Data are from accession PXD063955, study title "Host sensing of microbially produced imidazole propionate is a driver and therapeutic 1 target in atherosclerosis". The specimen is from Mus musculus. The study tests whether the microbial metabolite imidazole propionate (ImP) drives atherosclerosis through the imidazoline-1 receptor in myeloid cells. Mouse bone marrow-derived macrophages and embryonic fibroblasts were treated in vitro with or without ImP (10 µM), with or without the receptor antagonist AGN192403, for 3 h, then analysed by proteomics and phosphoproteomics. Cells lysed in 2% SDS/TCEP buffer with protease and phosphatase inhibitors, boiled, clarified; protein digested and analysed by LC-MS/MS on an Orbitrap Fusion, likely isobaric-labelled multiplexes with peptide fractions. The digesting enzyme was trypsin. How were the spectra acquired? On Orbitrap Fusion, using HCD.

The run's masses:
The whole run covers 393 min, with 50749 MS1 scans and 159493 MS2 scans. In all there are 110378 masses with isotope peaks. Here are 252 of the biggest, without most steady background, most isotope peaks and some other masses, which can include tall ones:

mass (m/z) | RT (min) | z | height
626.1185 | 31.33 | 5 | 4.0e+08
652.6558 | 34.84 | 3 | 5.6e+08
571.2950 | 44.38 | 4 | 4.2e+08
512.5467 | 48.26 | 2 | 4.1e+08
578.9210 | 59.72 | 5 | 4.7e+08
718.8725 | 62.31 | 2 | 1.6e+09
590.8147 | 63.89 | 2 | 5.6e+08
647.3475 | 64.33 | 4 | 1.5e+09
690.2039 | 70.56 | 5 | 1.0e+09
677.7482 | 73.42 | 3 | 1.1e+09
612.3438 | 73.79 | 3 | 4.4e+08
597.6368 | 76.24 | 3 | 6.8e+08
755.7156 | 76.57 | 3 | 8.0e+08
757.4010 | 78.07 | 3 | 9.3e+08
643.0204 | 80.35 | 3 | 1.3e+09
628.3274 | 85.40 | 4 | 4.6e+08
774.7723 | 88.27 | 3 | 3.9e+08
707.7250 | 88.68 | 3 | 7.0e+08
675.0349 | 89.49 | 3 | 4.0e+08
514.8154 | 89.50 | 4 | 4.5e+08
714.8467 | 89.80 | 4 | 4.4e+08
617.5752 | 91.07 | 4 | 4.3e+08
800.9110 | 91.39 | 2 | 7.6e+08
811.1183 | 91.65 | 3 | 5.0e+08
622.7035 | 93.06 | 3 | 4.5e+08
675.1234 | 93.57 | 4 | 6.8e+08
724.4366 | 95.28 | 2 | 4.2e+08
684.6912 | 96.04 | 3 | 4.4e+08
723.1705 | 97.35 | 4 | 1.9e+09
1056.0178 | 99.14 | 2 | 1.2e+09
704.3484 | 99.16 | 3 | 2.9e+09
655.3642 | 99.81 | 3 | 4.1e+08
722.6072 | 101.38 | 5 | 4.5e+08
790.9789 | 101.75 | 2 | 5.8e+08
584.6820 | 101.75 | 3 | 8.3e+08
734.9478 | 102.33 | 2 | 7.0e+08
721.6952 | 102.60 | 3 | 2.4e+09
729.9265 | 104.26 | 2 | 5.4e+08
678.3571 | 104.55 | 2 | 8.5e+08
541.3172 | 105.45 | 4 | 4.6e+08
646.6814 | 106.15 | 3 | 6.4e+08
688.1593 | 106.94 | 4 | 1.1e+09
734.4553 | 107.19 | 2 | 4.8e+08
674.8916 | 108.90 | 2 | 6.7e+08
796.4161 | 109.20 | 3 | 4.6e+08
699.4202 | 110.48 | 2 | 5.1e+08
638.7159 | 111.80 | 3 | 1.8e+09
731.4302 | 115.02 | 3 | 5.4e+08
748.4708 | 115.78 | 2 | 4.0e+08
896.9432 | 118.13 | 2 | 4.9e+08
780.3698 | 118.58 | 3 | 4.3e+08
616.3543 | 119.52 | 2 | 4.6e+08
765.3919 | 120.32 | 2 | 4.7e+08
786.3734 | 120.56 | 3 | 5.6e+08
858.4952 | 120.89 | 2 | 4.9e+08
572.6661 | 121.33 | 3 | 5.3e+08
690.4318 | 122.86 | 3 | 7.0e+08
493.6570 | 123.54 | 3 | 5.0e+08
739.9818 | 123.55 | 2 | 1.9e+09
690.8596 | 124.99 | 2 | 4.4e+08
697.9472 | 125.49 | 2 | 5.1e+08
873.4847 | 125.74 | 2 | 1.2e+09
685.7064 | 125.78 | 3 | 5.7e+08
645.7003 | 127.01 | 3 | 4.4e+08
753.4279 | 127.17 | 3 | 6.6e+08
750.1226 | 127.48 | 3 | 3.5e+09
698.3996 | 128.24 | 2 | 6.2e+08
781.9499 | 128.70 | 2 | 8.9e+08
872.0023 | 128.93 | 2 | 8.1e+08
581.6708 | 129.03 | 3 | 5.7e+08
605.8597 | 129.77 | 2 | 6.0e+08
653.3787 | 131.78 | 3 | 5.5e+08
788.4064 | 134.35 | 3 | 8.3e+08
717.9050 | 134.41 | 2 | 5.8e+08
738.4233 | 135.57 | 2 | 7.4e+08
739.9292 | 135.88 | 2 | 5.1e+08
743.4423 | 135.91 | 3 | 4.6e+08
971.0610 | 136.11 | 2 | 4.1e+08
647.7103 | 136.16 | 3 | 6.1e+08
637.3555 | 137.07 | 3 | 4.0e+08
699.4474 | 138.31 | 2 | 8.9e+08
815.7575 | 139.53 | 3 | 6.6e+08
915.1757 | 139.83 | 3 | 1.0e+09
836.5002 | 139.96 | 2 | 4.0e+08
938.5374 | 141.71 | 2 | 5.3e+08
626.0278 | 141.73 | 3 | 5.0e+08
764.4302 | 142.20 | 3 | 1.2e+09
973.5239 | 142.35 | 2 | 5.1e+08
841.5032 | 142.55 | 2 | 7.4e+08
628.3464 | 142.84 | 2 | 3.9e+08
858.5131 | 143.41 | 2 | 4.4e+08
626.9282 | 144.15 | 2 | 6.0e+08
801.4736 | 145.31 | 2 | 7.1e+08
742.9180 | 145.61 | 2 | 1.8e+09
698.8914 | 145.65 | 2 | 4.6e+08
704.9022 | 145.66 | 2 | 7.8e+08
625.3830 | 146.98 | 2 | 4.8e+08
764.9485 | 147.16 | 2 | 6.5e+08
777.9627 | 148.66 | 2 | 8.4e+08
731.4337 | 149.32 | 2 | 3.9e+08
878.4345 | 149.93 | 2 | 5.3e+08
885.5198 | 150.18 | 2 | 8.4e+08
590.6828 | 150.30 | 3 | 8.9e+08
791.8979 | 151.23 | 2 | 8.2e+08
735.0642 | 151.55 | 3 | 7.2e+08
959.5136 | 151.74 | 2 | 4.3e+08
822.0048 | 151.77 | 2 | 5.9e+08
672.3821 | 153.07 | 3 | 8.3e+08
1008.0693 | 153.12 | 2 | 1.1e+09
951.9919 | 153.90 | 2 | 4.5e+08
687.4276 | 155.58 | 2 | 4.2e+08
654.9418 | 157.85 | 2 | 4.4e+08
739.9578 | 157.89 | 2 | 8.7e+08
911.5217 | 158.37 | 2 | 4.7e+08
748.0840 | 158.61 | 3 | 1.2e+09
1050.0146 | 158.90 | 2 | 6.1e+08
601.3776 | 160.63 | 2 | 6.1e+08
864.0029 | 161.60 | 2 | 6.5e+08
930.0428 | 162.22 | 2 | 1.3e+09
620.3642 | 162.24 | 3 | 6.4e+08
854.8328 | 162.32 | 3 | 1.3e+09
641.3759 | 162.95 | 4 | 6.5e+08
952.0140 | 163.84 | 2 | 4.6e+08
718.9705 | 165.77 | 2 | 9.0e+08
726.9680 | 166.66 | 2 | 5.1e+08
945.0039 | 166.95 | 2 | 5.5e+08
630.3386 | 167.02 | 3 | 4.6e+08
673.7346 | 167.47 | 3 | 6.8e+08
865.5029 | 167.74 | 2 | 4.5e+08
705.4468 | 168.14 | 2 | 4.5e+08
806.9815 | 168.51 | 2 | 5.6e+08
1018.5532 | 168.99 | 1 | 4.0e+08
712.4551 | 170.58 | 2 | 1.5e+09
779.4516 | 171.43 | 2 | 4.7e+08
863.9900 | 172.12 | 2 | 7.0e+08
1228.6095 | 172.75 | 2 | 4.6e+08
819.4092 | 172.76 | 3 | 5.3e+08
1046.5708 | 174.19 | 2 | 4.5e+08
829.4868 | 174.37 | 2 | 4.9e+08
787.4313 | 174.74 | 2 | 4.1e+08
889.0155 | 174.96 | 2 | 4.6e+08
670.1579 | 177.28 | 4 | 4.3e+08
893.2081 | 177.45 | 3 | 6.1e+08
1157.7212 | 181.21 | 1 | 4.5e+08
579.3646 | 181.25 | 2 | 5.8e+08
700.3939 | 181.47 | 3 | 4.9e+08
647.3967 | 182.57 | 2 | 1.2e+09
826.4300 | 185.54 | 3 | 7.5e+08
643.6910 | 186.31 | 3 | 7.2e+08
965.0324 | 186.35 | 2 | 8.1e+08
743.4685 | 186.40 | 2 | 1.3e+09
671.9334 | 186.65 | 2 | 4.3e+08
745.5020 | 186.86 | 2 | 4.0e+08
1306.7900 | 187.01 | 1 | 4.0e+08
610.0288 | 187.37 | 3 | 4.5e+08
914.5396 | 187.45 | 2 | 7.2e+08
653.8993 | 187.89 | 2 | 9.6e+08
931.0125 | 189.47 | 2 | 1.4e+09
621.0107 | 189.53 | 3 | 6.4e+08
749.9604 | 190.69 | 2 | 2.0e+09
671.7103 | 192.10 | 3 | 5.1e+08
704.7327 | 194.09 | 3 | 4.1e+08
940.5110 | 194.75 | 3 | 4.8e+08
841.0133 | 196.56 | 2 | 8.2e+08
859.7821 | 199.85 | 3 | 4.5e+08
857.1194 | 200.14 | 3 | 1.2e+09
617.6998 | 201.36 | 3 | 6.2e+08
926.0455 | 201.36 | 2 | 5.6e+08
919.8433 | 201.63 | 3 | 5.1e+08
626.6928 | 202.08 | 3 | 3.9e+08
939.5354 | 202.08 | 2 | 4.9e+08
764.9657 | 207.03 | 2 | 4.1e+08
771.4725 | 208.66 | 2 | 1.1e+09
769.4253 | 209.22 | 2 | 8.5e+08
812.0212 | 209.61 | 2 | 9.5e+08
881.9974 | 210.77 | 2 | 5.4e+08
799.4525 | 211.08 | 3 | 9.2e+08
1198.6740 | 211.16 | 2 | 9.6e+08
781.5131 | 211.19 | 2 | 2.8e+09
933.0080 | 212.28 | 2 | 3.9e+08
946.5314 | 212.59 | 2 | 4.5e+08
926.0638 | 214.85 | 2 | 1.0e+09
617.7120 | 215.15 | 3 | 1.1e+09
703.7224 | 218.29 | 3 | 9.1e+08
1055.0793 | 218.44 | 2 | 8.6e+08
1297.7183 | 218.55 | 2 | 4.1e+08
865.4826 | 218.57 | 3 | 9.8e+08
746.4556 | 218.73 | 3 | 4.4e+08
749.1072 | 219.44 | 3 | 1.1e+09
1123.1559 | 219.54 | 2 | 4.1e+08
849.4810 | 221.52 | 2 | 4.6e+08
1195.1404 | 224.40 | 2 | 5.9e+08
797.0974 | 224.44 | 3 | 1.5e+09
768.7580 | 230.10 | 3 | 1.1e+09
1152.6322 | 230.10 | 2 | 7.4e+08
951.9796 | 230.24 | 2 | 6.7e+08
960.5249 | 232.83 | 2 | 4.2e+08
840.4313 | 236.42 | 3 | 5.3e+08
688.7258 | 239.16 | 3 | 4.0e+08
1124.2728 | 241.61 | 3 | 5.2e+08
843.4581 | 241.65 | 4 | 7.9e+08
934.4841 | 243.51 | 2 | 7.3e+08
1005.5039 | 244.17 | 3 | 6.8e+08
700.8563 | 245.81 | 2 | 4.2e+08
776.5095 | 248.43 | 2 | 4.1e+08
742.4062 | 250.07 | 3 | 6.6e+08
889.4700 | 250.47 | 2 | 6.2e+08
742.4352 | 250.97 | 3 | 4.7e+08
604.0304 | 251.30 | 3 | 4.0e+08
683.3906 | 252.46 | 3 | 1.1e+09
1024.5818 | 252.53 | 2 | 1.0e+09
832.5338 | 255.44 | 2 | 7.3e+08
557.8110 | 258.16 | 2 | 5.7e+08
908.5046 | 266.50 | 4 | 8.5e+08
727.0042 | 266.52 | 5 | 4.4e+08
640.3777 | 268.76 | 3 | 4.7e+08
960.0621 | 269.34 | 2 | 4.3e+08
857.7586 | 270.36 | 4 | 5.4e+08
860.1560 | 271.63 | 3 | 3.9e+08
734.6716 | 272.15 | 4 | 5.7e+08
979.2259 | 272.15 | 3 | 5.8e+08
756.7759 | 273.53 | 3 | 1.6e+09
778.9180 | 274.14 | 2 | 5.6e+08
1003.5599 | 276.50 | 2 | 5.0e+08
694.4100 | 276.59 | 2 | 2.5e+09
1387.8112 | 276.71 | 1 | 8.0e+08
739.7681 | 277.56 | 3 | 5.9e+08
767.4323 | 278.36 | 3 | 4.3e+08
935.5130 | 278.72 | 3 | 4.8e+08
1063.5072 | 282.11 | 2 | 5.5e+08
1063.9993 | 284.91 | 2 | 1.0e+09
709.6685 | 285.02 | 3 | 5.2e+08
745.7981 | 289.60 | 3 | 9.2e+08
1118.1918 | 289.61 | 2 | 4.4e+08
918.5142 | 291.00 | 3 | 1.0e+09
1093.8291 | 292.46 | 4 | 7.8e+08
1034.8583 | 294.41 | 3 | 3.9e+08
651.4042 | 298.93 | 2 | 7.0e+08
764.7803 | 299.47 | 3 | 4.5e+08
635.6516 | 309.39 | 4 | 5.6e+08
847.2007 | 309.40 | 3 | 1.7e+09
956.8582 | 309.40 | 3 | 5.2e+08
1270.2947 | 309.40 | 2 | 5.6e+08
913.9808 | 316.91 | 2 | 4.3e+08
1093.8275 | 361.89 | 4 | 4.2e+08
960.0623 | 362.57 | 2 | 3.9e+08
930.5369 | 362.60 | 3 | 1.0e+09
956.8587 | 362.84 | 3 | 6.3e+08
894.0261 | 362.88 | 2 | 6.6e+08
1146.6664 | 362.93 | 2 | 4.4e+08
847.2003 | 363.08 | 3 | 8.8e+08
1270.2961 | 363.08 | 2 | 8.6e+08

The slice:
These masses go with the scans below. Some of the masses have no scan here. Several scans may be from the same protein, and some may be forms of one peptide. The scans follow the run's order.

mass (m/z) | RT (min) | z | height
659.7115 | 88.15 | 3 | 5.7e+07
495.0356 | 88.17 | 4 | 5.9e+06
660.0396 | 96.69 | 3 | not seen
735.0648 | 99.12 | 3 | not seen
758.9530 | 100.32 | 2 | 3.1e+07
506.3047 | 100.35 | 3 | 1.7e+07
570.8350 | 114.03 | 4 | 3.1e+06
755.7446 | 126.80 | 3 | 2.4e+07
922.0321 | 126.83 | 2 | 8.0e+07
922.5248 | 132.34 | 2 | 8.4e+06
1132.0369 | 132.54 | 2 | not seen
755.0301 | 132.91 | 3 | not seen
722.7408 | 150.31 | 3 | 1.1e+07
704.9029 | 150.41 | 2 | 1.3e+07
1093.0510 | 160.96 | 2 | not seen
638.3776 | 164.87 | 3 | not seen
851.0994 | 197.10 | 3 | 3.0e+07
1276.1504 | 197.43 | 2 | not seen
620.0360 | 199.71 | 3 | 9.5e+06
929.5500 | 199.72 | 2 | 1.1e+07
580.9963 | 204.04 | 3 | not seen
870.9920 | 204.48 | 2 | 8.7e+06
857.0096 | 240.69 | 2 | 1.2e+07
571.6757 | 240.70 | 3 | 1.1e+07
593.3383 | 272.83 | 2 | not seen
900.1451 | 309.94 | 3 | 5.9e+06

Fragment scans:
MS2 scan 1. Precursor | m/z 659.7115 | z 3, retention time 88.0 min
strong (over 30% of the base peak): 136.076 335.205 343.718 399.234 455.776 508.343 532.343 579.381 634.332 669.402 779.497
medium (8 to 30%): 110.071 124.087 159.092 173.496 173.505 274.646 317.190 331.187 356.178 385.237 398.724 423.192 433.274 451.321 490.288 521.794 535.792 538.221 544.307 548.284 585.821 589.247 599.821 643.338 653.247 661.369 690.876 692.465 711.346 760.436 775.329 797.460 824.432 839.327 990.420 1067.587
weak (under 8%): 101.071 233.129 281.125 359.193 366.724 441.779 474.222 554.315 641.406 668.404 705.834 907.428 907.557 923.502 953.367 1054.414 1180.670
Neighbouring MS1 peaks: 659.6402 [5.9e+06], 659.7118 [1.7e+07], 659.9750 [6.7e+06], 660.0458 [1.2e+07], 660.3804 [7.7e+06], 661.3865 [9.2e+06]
Assignments:
101.07,Imm-Q
110.07,Imm-H
335.21,b4++
399.23,b5++
433.27,b2
451.32,y1
455.78,b6++
508.34,y2
532.34,b3
535.79,b7++
579.38,y3
599.82,b8++
634.33,b9-H2O++
641.41,a4
643.34,b9++
669.40,b4
690.88,b10-H2O++
692.47,y4
779.50,y5
797.46,b5
907.56,y6
1067.59,y7
1180.67,y8
Assignment: [TMTpro]-GAVHQLC[Carbamidomethyl]QSLAGK[TMTpro] (high, 99%)
From: Dihydropteridine reductase (Qdpr, Q8BVI4)

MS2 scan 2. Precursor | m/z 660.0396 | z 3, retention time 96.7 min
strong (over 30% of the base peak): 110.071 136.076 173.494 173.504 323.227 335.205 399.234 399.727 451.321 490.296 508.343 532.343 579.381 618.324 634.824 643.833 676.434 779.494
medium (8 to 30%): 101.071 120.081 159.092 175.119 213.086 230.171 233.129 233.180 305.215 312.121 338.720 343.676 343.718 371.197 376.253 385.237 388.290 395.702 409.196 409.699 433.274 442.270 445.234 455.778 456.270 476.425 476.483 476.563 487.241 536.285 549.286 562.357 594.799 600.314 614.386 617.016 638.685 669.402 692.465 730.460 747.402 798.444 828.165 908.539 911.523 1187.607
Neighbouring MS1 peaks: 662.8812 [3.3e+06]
Against scan 1, this peptide measures about 0.98 Da heavier. Shared peaks include that scan's b3, b4, b4++, y1, y2, y3, y4 and y5. Shifted by that mass, divided by the ion's charge: scan 1's b5 to 798.44, b5++ to 399.73, b6++ to 456.27, b7++ to 536.29, b8++ to 600.31.
Assignments:
101.07,Imm-Q
110.07,Imm-H
305.22,whole tag
335.21,b4++
399.73,b5++
433.27,b2
451.32,y1
456.27,b6++
508.34,y2
532.34,b3
536.29,b7++
562.36,y3-NH3
579.38,y3
600.31,b8++
634.82,b9-H2O++
643.83,b9++
669.40,b4
692.47,y4
779.49,y5
798.44,b5
911.52,b6
Assignment: [TMTpro]-GAVHQ[Deamidated]LC[Carbamidomethyl]QSLAGK[TMTpro] (high, 98%)
From: Dihydropteridine reductase (Qdpr, Q8BVI4)

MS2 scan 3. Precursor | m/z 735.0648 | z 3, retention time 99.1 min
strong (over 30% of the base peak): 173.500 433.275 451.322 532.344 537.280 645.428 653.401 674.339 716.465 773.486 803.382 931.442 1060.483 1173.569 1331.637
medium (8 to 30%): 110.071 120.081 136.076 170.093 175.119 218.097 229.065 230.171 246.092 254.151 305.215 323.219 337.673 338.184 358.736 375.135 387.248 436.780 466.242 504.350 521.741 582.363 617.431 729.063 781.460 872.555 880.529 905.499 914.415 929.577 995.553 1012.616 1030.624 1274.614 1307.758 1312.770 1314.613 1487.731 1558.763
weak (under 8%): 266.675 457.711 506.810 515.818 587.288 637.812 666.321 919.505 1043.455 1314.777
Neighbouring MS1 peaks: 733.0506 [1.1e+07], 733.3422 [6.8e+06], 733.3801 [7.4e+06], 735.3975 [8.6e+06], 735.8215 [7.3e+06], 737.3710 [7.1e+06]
Assignments:
110.07,Imm-H
136.08,Imm-Y
175.12,y1
305.22,whole tag
337.67,y5++
338.18,y2
433.28,b1
457.71,y7-NH3++
466.24,y3
504.35,a2
521.74,y8-H2O++
532.34,b2
537.28,y4
587.29,y9++
617.43,a3
637.81,y10++
645.43,b3
666.32,y11++
674.34,y5
716.47,b4
729.06,p-H2O+++
773.49,b5
803.38,y6
872.56,b6
914.42,y7-NH3
929.58,b7
931.44,y7
1012.62,b8-H2O
1030.62,b8
1043.46,y8-NH3
1060.48,y8
1173.57,y9
1274.61,y10
1314.61,y11-NH3
1331.64,y11
1487.73,y13
1558.76,y14
Assignment: [TMTpro]-QVIAGVGTLEQEHAQYR (high, 99%)
From: Ras GTPase-activating protein 3 (Rasa3, Q60790)

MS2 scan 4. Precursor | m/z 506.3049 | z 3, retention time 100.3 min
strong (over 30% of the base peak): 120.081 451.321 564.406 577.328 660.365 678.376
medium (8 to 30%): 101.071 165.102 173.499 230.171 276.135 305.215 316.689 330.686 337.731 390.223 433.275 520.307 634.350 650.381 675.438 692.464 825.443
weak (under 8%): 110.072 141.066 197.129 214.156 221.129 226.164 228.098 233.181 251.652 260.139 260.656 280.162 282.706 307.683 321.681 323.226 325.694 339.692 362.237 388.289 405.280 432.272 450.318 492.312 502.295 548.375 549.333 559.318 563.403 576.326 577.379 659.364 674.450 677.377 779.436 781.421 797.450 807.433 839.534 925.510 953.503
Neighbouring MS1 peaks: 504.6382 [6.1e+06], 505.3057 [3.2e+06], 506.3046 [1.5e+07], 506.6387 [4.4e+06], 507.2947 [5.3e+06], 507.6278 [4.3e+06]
Assignments:
101.07,Imm-Q
120.08,Imm-F
226.16,y1++
276.14,internal FQ
282.71,y2++
305.22,whole tag
362.24,b1
405.28,a2
433.28,b2
451.32,y1
492.31,a3
502.30,b3-H2O
520.31,b3
549.33,a4
559.32,b4-H2O
564.41,y2
577.33,b4
650.38,a5
660.37,b5-H2O
674.45,y3-H2O
675.44,y3-NH3
678.38,b5
692.46,y3
797.45,a6
807.43,b6-H2O
825.44,b6
839.53,y4
925.51,a7
953.50,b7
Assignment: [TMTpro]-GASGTFQLK[TMTpro] (high, 99%)
From: Heterochromatin protein 1-binding protein 3 (Hp1bp3, Q3TEA8)

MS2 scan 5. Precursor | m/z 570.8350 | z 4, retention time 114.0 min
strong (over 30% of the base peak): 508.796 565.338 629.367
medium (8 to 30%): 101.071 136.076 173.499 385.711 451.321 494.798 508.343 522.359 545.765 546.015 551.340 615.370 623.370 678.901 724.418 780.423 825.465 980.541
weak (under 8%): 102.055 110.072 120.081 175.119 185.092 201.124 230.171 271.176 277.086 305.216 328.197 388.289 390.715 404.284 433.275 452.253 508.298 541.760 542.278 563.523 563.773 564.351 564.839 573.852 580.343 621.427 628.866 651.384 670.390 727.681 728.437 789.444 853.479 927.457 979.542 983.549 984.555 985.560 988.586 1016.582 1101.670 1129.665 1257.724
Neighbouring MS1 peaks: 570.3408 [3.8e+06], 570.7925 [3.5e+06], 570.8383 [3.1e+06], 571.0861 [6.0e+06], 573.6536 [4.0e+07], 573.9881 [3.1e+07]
Assignments:
101.07,Imm-Q
201.12,internal SL
271.18,b2-NH3++
305.22,whole tag
328.20,b3-NH3++
451.32,y1
452.25,b6++
508.34,y2
508.80,b7++
565.34,b8++
623.37,y3
629.37,b9++
670.39,b10-NH3++
678.90,b10++
724.42,y4
728.44,b11++
825.47,y5
988.59,a7
1016.58,b7
1101.67,a8
1129.67,b8
1257.72,b9
Assignment: [TMTpro]-RPNSGSLIQVVTTDGK[TMTpro] (high, 99%)
From: Dihydropteridine reductase (Qdpr, Q8BVI4)
Likely also present: [TMTpro]-QFAEM[Oxidation]YVAK[TMTpro]/3 at m/z 570.98, with y2 522.36, b2 580.34, y3 621.43, b3 651.38, b4 780.42, b5 927.46

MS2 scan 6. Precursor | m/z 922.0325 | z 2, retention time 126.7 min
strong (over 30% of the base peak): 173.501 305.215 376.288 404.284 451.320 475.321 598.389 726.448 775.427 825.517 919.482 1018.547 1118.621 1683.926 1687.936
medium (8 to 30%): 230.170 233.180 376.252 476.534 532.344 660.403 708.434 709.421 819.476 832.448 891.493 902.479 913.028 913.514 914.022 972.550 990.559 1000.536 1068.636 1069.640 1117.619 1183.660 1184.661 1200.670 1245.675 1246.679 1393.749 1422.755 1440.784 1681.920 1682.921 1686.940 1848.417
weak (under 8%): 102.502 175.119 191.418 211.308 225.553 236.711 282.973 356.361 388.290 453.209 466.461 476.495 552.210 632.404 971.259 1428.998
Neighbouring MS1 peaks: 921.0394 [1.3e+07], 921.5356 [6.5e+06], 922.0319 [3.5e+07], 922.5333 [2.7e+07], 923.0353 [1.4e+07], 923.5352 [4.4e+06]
Assignments:
305.22,whole tag
376.29,a1
404.28,b1
451.32,y1
475.32,b2
532.34,b3
598.39,y2
632.40,a4
660.40,b4
708.43,y3-H2O
709.42,y3-NH3
726.45,y3
775.43,b5
825.52,y4
832.45,b6
913.03,p-H2O++
913.51,p-NH3++
914.02,p-NH3++ 13C
919.48,b7
990.56,a8
1000.54,b8-H2O
1018.55,b8
1068.64,y7
1069.64,y7 13C
1117.62,b9
1118.62,b9 13C
1183.66,y8
1184.66,y8 13C
1245.68,b10
1246.68,b10 13C
1422.76,y11-NH3
Assignment: [TMTpro]-VAGQDGSVVQFK[TMTpro] (high, 99%)
From: Small ubiquitin-related modifier 3 (Sumo3, Q9Z172) (or a close relative)

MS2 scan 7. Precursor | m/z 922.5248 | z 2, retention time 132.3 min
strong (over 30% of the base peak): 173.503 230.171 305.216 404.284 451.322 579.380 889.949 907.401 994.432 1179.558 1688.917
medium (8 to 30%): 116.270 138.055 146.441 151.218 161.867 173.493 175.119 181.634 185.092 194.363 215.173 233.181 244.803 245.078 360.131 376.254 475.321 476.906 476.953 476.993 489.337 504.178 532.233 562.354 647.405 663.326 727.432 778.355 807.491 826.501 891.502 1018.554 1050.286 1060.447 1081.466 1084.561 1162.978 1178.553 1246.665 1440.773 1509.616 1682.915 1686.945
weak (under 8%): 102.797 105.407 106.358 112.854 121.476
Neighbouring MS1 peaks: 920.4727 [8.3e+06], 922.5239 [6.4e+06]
Against scan 6, the neutral mass is about 0.98 Da heavier. Recurring here: that scan's b1, b2, b8 and y1. Moved by the same mass: scan 6's b10 to 1246.67, y3 to 727.43, y4 to 826.50.
Assignments:
305.22,whole tag
404.28,b1
451.32,y1
475.32,b2
727.43,y3
826.50,y4
1018.55,b8
1246.67,b10
1440.77,y11
Assignment: [TMTpro]-VAGQDGSVVQ[Deamidated]FK[TMTpro] (fairly high, 90%)
From: Small ubiquitin-related modifier 3 (Sumo3, Q9Z172) (or a close relative)

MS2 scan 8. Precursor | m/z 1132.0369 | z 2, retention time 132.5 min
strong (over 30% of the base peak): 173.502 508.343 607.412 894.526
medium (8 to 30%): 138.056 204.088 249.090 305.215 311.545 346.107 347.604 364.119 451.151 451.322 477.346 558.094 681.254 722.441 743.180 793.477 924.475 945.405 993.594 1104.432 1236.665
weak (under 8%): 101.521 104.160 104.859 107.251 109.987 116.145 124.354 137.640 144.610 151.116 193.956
Assignments:
249.09,b2
305.22,whole tag
346.11,b3-H2O
364.12,b3
451.15,b4
451.32,y1
508.34,y2
607.41,y3
681.25,b6-H2O
722.44,y4
793.48,y5
894.53,y6
993.59,y7
Assignment: M[Oxidation]TDSFTEQADQVTADVGK[TMTpro] (high, 99%)
From: Dihydropteridine reductase (Qdpr, Q8BVI4)

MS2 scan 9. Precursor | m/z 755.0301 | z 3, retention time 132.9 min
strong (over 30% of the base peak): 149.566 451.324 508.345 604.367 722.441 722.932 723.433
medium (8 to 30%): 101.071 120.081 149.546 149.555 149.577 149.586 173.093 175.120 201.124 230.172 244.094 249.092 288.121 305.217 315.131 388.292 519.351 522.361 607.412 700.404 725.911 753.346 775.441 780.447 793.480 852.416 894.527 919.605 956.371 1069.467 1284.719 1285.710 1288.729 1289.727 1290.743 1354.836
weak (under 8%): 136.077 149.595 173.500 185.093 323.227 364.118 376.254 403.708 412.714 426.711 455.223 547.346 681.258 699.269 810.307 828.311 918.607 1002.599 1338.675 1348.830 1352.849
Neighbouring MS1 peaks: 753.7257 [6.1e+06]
The same neutral mass as scan 8, in a different charge state and at about the same time. Shared peaks include that scan's b2, b3, y1, y2, y3, y4, y5 and y6.
Assignments:
101.07,Imm-Q
120.08,Imm-F
185.09,b2-CH4SO
249.09,b2
288.12,internal TAD
305.22,whole tag
315.13,internal QAD
364.12,b3
451.32,y1
508.35,y2
607.41,y3
681.26,b6-H2O
699.27,b6
722.44,y4
793.48,y5
810.31,b7-H2O
828.31,b7
894.53,y6
956.37,b8
Assignment: M[Oxidation]TDSFTEQADQVTADVGK[TMTpro] (high, 99%)
From: Dihydropteridine reductase (Qdpr, Q8BVI4)

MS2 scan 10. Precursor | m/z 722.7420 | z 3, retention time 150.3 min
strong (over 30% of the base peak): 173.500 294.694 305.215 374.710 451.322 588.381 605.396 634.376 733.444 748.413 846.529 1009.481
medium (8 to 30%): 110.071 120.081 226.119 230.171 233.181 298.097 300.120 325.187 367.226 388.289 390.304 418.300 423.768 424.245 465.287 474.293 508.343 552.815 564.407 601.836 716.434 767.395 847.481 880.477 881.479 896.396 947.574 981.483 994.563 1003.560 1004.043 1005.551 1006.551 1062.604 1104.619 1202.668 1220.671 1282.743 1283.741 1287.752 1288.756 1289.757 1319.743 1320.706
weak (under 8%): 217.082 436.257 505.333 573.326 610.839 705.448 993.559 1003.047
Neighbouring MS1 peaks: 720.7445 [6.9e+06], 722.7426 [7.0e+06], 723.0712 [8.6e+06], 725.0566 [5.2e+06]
Assignments:
110.07,Imm-H
217.08,internal SE
294.69,y2++
298.10,internal C[Carbamidomethyl]H
305.22,whole tag
374.71,y3++
390.30,a1
418.30,b1
424.25,y4++
451.32,y1
505.33,b2
552.82,y7++
588.38,y2
634.38,b3
705.45,a4
733.44,b4
748.41,y3
846.53,b5
847.48,y4
947.57,b6
1062.60,b7
1104.62,y7
1202.67,b9-H2O
1220.67,b9
1319.74,b10
1320.71,y9
Assignment: [TMTpro]-LSEVITDTGVVC[Carbamidomethyl]HK[TMTpro] (high, 99%)
From: Ras GTPase-activating protein 3 (Rasa3, Q60790)

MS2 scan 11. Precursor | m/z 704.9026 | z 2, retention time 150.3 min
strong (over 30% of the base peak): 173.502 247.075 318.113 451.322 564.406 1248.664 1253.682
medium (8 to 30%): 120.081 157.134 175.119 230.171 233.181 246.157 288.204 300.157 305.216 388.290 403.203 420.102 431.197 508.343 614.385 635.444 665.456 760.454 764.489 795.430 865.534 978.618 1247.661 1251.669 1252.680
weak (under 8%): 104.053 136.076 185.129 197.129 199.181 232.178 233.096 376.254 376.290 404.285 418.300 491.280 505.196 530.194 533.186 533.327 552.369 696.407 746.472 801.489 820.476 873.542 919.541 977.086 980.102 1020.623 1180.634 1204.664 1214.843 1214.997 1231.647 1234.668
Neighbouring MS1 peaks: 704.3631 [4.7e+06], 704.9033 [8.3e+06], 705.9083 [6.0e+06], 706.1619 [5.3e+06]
Assignments:
104.05,Imm-M
247.08,b2
300.16,internal DAI
305.22,whole tag
318.11,b3
403.20,a4
431.20,b4
451.32,y1
564.41,y2
635.44,y3
746.47,y4-H2O
764.49,y4
865.53,y5
978.62,y6
Assignment: MDAILTEAIK[TMTpro] (high, 99%)
From: Heterochromatin protein 1-binding protein 3 (Hp1bp3, Q3TEA8)

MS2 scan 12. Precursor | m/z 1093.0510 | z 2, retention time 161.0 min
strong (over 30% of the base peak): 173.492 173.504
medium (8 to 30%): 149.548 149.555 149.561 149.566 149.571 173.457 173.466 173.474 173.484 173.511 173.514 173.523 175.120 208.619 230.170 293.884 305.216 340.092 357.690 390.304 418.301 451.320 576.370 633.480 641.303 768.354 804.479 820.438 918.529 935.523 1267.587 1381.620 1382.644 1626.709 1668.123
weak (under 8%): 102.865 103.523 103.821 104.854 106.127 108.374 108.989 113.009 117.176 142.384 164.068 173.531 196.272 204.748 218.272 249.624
Assignments:
175.12,y1
305.22,whole tag
390.30,a1
418.30,b1
576.37,b3
768.35,y6
804.48,b5
918.53,b6
1267.59,y11
1381.62,y12
Assignment: [TMTpro]-LGTLDNPSSLDETAYER (fairly high, 90%)
From: Frataxin, mitochondrial (Fxn, O35943)

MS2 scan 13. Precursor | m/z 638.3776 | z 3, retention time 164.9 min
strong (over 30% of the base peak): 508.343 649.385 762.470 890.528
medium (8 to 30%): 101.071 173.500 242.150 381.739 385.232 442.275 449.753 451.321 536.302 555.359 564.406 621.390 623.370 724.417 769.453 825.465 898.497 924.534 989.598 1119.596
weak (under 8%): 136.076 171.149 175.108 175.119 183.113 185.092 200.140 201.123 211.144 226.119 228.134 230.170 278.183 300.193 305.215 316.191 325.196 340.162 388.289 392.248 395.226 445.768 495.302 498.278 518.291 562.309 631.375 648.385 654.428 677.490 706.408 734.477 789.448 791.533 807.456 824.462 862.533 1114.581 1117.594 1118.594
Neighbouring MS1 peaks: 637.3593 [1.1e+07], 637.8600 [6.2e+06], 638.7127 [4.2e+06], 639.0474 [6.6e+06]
Relative to scan 5, the neutral mass is about 367.20 Da lighter. Recurring here: that scan's y1, y2, y3, y4 and y5. Shifted by that mass: that scan's b7 to 649.39 (b4 here), b8 to 762.47 (b5 here), b9 to 890.53 (b6 here).
Assignments:
101.07,Imm-Q
183.11,internal SL-H2O
200.14,internal QV-CO
201.12,internal SL
228.13,internal QV
242.15,internal IQ
300.19,internal VVT
305.22,whole tag
392.25,b1
451.32,y1
508.34,y2
518.29,b3-H2O
536.30,b3
621.39,a4
623.37,y3
631.38,b4-H2O
649.39,b4
706.41,y4-H2O
724.42,y4
734.48,a5
762.47,b5
807.46,y5-H2O
825.47,y5
862.53,a6
890.53,b6
924.53,y6
989.60,b7
Assignment: [TMTpro]-SGSLIQVVTTDGK[TMTpro] (high, 99%)
From: Dihydropteridine reductase (Qdpr, Q8BVI4)

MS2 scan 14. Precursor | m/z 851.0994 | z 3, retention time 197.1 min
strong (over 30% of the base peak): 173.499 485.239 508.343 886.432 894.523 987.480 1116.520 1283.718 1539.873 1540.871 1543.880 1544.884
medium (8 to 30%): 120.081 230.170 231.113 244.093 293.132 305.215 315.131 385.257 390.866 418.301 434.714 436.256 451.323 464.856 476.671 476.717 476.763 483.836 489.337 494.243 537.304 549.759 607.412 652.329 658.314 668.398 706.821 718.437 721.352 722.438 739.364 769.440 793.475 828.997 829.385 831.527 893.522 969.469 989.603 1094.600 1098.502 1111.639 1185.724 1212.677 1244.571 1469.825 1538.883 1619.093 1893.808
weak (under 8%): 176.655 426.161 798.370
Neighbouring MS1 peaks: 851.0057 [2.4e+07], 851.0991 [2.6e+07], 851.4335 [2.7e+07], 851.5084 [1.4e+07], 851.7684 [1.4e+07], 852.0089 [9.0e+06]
Against scan 9, the neutral mass is about 288.21 Da heavier. Recurring here: that scan's y1, y2, y3, y4, y5 and y6. Moved by the same mass: scan 9's b2 to 537.30, b3 to 652.33, b6 to 987.48, b7 to 1116.52, b8 to 1244.57.
Assignments:
120.08,Imm-F
305.22,whole tag
315.13,internal QAD
436.26,b1
451.32,y1
508.34,y2
537.30,b2
607.41,y3
652.33,b3
721.35,b4-H2O
722.44,y4
739.36,b4
793.48,y5
886.43,b5
894.52,y6
969.47,b6-H2O
987.48,b6
1098.50,b7-H2O
1116.52,b7
1244.57,b8
Assignment: [TMTpro]-MTDSFTEQADQVTADVGK[TMTpro] (high, 99%)
From: Dihydropteridine reductase (Qdpr, Q8BVI4)
Likely also present: [TMTpro]-LATQLTGPVMPIR/2 at m/z 851.01, with y3 385.26, b2 489.34, y7 769.44, b5 831.53, b7 989.60, y10 1111.64, b9 1185.72, y11 1212.68, y12 1283.72

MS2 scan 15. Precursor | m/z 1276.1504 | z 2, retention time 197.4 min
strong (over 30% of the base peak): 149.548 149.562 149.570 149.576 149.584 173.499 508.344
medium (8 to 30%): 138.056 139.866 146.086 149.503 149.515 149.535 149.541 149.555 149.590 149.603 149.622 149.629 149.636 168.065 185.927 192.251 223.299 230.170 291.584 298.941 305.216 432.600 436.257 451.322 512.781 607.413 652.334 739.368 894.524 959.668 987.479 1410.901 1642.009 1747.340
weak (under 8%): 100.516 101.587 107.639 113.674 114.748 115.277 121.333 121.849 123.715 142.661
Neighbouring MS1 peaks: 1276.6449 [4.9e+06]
The same neutral mass as scan 14, at another charge and at about the same time. Recurring here: that scan's b1, b3, b4, b6, y1, y2, y3 and y6.
Assignments:
305.22,whole tag
436.26,b1
451.32,y1
508.34,y2
607.41,y3
652.33,b3
739.37,b4
894.52,y6
987.48,b6
Assignment: [TMTpro]-MTDSFTEQADQVTADVGK[TMTpro] (fairly high, 90%)
From: Dihydropteridine reductase (Qdpr, Q8BVI4)

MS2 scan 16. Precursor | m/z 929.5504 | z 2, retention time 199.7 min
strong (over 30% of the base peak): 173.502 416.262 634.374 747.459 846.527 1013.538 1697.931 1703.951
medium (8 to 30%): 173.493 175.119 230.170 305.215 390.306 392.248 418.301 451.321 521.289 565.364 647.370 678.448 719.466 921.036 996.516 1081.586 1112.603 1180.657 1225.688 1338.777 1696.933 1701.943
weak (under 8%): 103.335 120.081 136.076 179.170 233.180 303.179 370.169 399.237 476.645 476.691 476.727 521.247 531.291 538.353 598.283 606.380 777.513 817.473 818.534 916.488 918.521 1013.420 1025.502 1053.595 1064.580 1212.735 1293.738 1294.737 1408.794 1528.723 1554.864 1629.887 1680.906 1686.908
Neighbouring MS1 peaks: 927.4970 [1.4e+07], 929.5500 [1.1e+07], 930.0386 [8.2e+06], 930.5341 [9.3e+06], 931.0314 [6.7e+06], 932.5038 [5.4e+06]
Assignments:
136.08,Imm-Y
305.22,whole tag
390.31,a1
418.30,b1
451.32,y1
565.36,y2
647.37,b4
678.45,y3
777.51,y4
817.47,b6
918.52,b7
921.04,p-NH3++
1053.60,a8
1081.59,b8
1180.66,b9
1293.74,b10
1294.74,b10 13C
Assignment: [TMTpro]-LGGDLGTYVINK[TMTpro] (high, 99%)
From: Frataxin, mitochondrial (Fxn, O35943)
Likely also present: [TMTpro]-SELLVPGSQLDLGAR/2 at m/z 930.03, with y1 175.12, y3 303.18, y4 416.26, b2 521.29, y5 531.29, b3 634.37, b4 747.46, b5 846.53, y9 916.49, y10 1013.54, y11 1112.60, y12 1225.69, y13 1338.78

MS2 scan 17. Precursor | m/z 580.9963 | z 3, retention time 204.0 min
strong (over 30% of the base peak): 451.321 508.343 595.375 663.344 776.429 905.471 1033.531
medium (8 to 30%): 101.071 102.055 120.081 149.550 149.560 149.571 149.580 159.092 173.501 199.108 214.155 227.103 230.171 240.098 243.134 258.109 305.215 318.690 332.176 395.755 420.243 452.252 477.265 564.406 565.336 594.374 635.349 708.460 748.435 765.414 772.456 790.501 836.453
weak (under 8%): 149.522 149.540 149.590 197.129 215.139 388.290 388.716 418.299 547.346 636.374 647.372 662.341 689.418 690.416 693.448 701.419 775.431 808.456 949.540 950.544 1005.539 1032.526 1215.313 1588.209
Assignments:
101.07,Imm-Q
102.06,Imm-E
159.09,Imm-W
215.14,internal LE-CO
240.10,internal EQ-H2O
243.13,internal LE
258.11,internal EQ
305.22,whole tag
420.24,b1
451.32,y1
477.27,b2
508.34,y2
595.38,y3
635.35,a3
663.34,b3
708.46,y4
748.44,a4
776.43,b4
905.47,b5
1005.54,a6
1033.53,b6
Assignment: [TMTpro]-N[Deamidated]GWLEQISGK[TMTpro] (high, 99%)
From: Heterochromatin protein 1-binding protein 3 (Hp1bp3, Q3TEA8)

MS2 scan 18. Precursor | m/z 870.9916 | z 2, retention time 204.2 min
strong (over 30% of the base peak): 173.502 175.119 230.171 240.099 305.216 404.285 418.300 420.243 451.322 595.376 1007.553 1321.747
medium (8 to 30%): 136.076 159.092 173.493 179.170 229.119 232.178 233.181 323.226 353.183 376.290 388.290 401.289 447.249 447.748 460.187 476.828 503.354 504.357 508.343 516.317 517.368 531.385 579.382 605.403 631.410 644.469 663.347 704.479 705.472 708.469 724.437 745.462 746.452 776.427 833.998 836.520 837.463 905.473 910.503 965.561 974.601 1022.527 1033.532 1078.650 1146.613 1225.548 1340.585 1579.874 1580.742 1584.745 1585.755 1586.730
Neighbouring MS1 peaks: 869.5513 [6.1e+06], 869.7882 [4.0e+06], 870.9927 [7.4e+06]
Same neutral mass as scan 17, in a different charge state and at about the same time. The peaks in common include that scan's b3, b4, b5, b6, y1, y2, y3 and y4.
Assignments:
159.09,Imm-W
305.22,whole tag
420.24,b1
451.32,y1
508.34,y2
595.38,y3
663.35,b3
708.47,y4
776.43,b4
836.52,y5
905.47,b5
965.56,y6
1033.53,b6
1078.65,y7
1146.61,b7
1321.75,y9
Assignment: [TMTpro]-N[Deamidated]GWLEQISGK[TMTpro] (high, 99%)
From: Heterochromatin protein 1-binding protein 3 (Hp1bp3, Q3TEA8)

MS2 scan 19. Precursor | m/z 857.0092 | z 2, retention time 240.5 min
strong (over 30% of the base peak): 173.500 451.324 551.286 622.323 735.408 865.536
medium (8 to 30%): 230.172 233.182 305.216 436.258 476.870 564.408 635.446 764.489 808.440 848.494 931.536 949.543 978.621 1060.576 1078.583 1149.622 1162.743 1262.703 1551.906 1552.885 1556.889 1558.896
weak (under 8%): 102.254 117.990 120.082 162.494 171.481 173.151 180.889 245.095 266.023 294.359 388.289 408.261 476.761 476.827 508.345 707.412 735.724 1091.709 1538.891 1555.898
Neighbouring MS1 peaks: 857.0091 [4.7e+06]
Against scan 11, the neutral mass is about 304.21 Da heavier. Shared peaks include scan 11's y1, y2, y3, y4, y5 and y6. Moved by the same mass: scan 11's b2 to 551.29, b3 to 622.32, b4 to 735.41.
Assignments:
305.22,whole tag
408.26,a1
436.26,b1
451.32,y1
551.29,b2
564.41,y2
622.32,b3
635.45,y3
707.41,a4
735.41,b4
764.49,y4
848.49,b5
865.54,y5
931.54,b6-H2O
949.54,b6
978.62,y6
1060.58,b7-H2O
1078.58,b7
1091.71,y7
1149.62,b8
1162.74,y8
1262.70,b9
Assignment: [TMTpro]-MDAILTEAIK[TMTpro] (high, 99%)
From: Heterochromatin protein 1-binding protein 3 (Hp1bp3, Q3TEA8)

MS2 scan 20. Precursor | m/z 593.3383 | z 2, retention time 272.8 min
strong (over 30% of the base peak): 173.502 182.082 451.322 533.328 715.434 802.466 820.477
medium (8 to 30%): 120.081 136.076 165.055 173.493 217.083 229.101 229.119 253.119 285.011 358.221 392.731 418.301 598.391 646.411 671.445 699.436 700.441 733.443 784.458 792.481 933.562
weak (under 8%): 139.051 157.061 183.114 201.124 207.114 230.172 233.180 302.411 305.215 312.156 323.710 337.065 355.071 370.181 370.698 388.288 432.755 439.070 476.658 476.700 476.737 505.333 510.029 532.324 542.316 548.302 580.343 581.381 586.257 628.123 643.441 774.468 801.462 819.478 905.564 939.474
Assignments:
136.08,Imm-Y
182.08,y1
183.11,internal LS-H2O
201.12,internal LS
229.12,internal DL
253.12,y2
305.22,whole tag
418.30,b1
505.33,a2
533.33,b2
646.41,b3
715.43,b4-H2O
733.44,b4
792.48,a5
802.47,b5-H2O
820.48,b5
905.56,a6
933.56,b6
Assignment: [TMTpro]-LDLSSLAY (high, 99%)
From: Frataxin, mitochondrial (Fxn, O35943)

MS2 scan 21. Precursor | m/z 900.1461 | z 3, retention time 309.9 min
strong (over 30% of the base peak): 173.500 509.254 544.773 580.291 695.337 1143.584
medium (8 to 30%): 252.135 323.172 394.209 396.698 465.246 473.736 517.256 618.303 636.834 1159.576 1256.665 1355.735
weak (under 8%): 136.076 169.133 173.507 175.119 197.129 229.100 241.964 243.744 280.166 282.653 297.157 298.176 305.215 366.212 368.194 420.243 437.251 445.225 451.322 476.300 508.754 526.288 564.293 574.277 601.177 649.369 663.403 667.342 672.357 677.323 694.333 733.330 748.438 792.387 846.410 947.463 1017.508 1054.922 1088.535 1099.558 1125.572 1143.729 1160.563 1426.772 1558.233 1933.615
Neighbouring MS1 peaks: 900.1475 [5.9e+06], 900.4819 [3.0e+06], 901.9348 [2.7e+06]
Assignments:
169.13,internal PV-CO
175.12,y1
197.13,internal PV
229.10,internal MP
252.14,internal PPG
280.17,internal PVT-H2O
297.16,internal PGAA
298.18,internal PVT
305.22,whole tag
323.17,internal PPGA
368.19,internal PGAAA
394.21,internal PPGAA
420.24,b1
465.25,internal PPGAAA
517.26,y4
526.29,internal PVTLD
564.29,b3
618.30,y5
667.34,a4
677.32,b4-H2O
695.34,b4
733.33,y6
792.39,b5
846.41,y7
947.46,y8
1017.51,b8
1088.54,b9
1125.57,y10-H2O
1143.58,y10
1159.58,b10
1256.67,y11
1355.74,y12
1426.77,y13
Assignment: [TMTpro]-N[Deamidated]SGMPPGAAAIAVLPVTLDTPMNR (high, 99%)
From: Dihydropteridine reductase (Qdpr, Q8BVI4)

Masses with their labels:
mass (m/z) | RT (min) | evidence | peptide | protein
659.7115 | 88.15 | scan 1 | [TMTpro]-GAVHQLC[Carbamidomethyl]QSLAGK[TMTpro] | Qdpr
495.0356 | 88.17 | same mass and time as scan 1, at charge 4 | [TMTpro]-GAVHQLC[Carbamidomethyl]QSLAGK[TMTpro] | Qdpr
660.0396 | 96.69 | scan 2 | [TMTpro]-GAVHQ[Deamidated]LC[Carbamidomethyl]QSLAGK[TMTpro] | Qdpr
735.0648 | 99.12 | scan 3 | [TMTpro]-QVIAGVGTLEQEHAQYR | Rasa3
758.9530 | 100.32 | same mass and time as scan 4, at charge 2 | [TMTpro]-GASGTFQLK[TMTpro] | Hp1bp3
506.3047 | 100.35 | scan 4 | [TMTpro]-GASGTFQLK[TMTpro] | Hp1bp3
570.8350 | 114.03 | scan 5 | [TMTpro]-RPNSGSLIQVVTTDGK[TMTpro] | Qdpr
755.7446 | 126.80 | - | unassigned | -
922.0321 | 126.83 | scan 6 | [TMTpro]-VAGQDGSVVQFK[TMTpro] | Sumo3 (or a close relative)
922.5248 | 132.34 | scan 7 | [TMTpro]-VAGQDGSVVQ[Deamidated]FK[TMTpro] | Sumo3 (or a close relative)
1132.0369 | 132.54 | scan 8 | M[Oxidation]TDSFTEQADQVTADVGK[TMTpro] | Qdpr
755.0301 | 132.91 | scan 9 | M[Oxidation]TDSFTEQADQVTADVGK[TMTpro] | Qdpr
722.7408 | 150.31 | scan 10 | [TMTpro]-LSEVITDTGVVC[Carbamidomethyl]HK[TMTpro] | Rasa3
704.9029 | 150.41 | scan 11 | MDAILTEAIK[TMTpro] | Hp1bp3
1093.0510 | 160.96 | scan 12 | [TMTpro]-LGTLDNPSSLDETAYER | Fxn
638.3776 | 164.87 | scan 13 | [TMTpro]-SGSLIQVVTTDGK[TMTpro] | Qdpr
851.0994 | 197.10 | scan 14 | [TMTpro]-MTDSFTEQADQVTADVGK[TMTpro] | Qdpr
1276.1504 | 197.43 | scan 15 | [TMTpro]-MTDSFTEQADQVTADVGK[TMTpro] | Qdpr
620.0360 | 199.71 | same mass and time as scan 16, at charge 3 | [TMTpro]-LGGDLGTYVINK[TMTpro] | Fxn
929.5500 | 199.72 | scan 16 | [TMTpro]-LGGDLGTYVINK[TMTpro] | Fxn
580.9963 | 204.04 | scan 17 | [TMTpro]-N[Deamidated]GWLEQISGK[TMTpro] | Hp1bp3
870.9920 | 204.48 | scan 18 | [TMTpro]-N[Deamidated]GWLEQISGK[TMTpro] | Hp1bp3
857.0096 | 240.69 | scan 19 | [TMTpro]-MDAILTEAIK[TMTpro] | Hp1bp3
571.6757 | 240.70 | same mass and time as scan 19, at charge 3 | [TMTpro]-MDAILTEAIK[TMTpro] | Hp1bp3
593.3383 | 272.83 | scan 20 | [TMTpro]-LDLSSLAY | Fxn
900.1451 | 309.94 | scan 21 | [TMTpro]-N[Deamidated]SGMPPGAAAIAVLPVTLDTPMNR | Qdpr

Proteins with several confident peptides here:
- Scans 1, 2, 5, 8, 9, 13, 14, 15 and 21: 5 peptides of Dihydropteridine reductase (Qdpr, Q8BVI4). These scans cover residues 53-70, 152-188 and 218-233 of its 241 residues.
- Scans 3 and 10: 2 peptides of Ras GTPase-activating protein 3 (Rasa3, Q60790). These scans cover residues 133-146 and 782-798 of its 834 residues.
- Scans 4, 11, 17, 18 and 19: 3 peptides of Heterochromatin protein 1-binding protein 3 (Hp1bp3, Q3TEA8). These scans cover residues 163-172, 321-329 and 394-403 of its 554 residues.
- Scans 12, 16 and 20: 3 peptides of Frataxin, mitochondrial (Fxn, O35943). These scans cover residues 78-94, 133-144 and 195-202 of its 207 residues.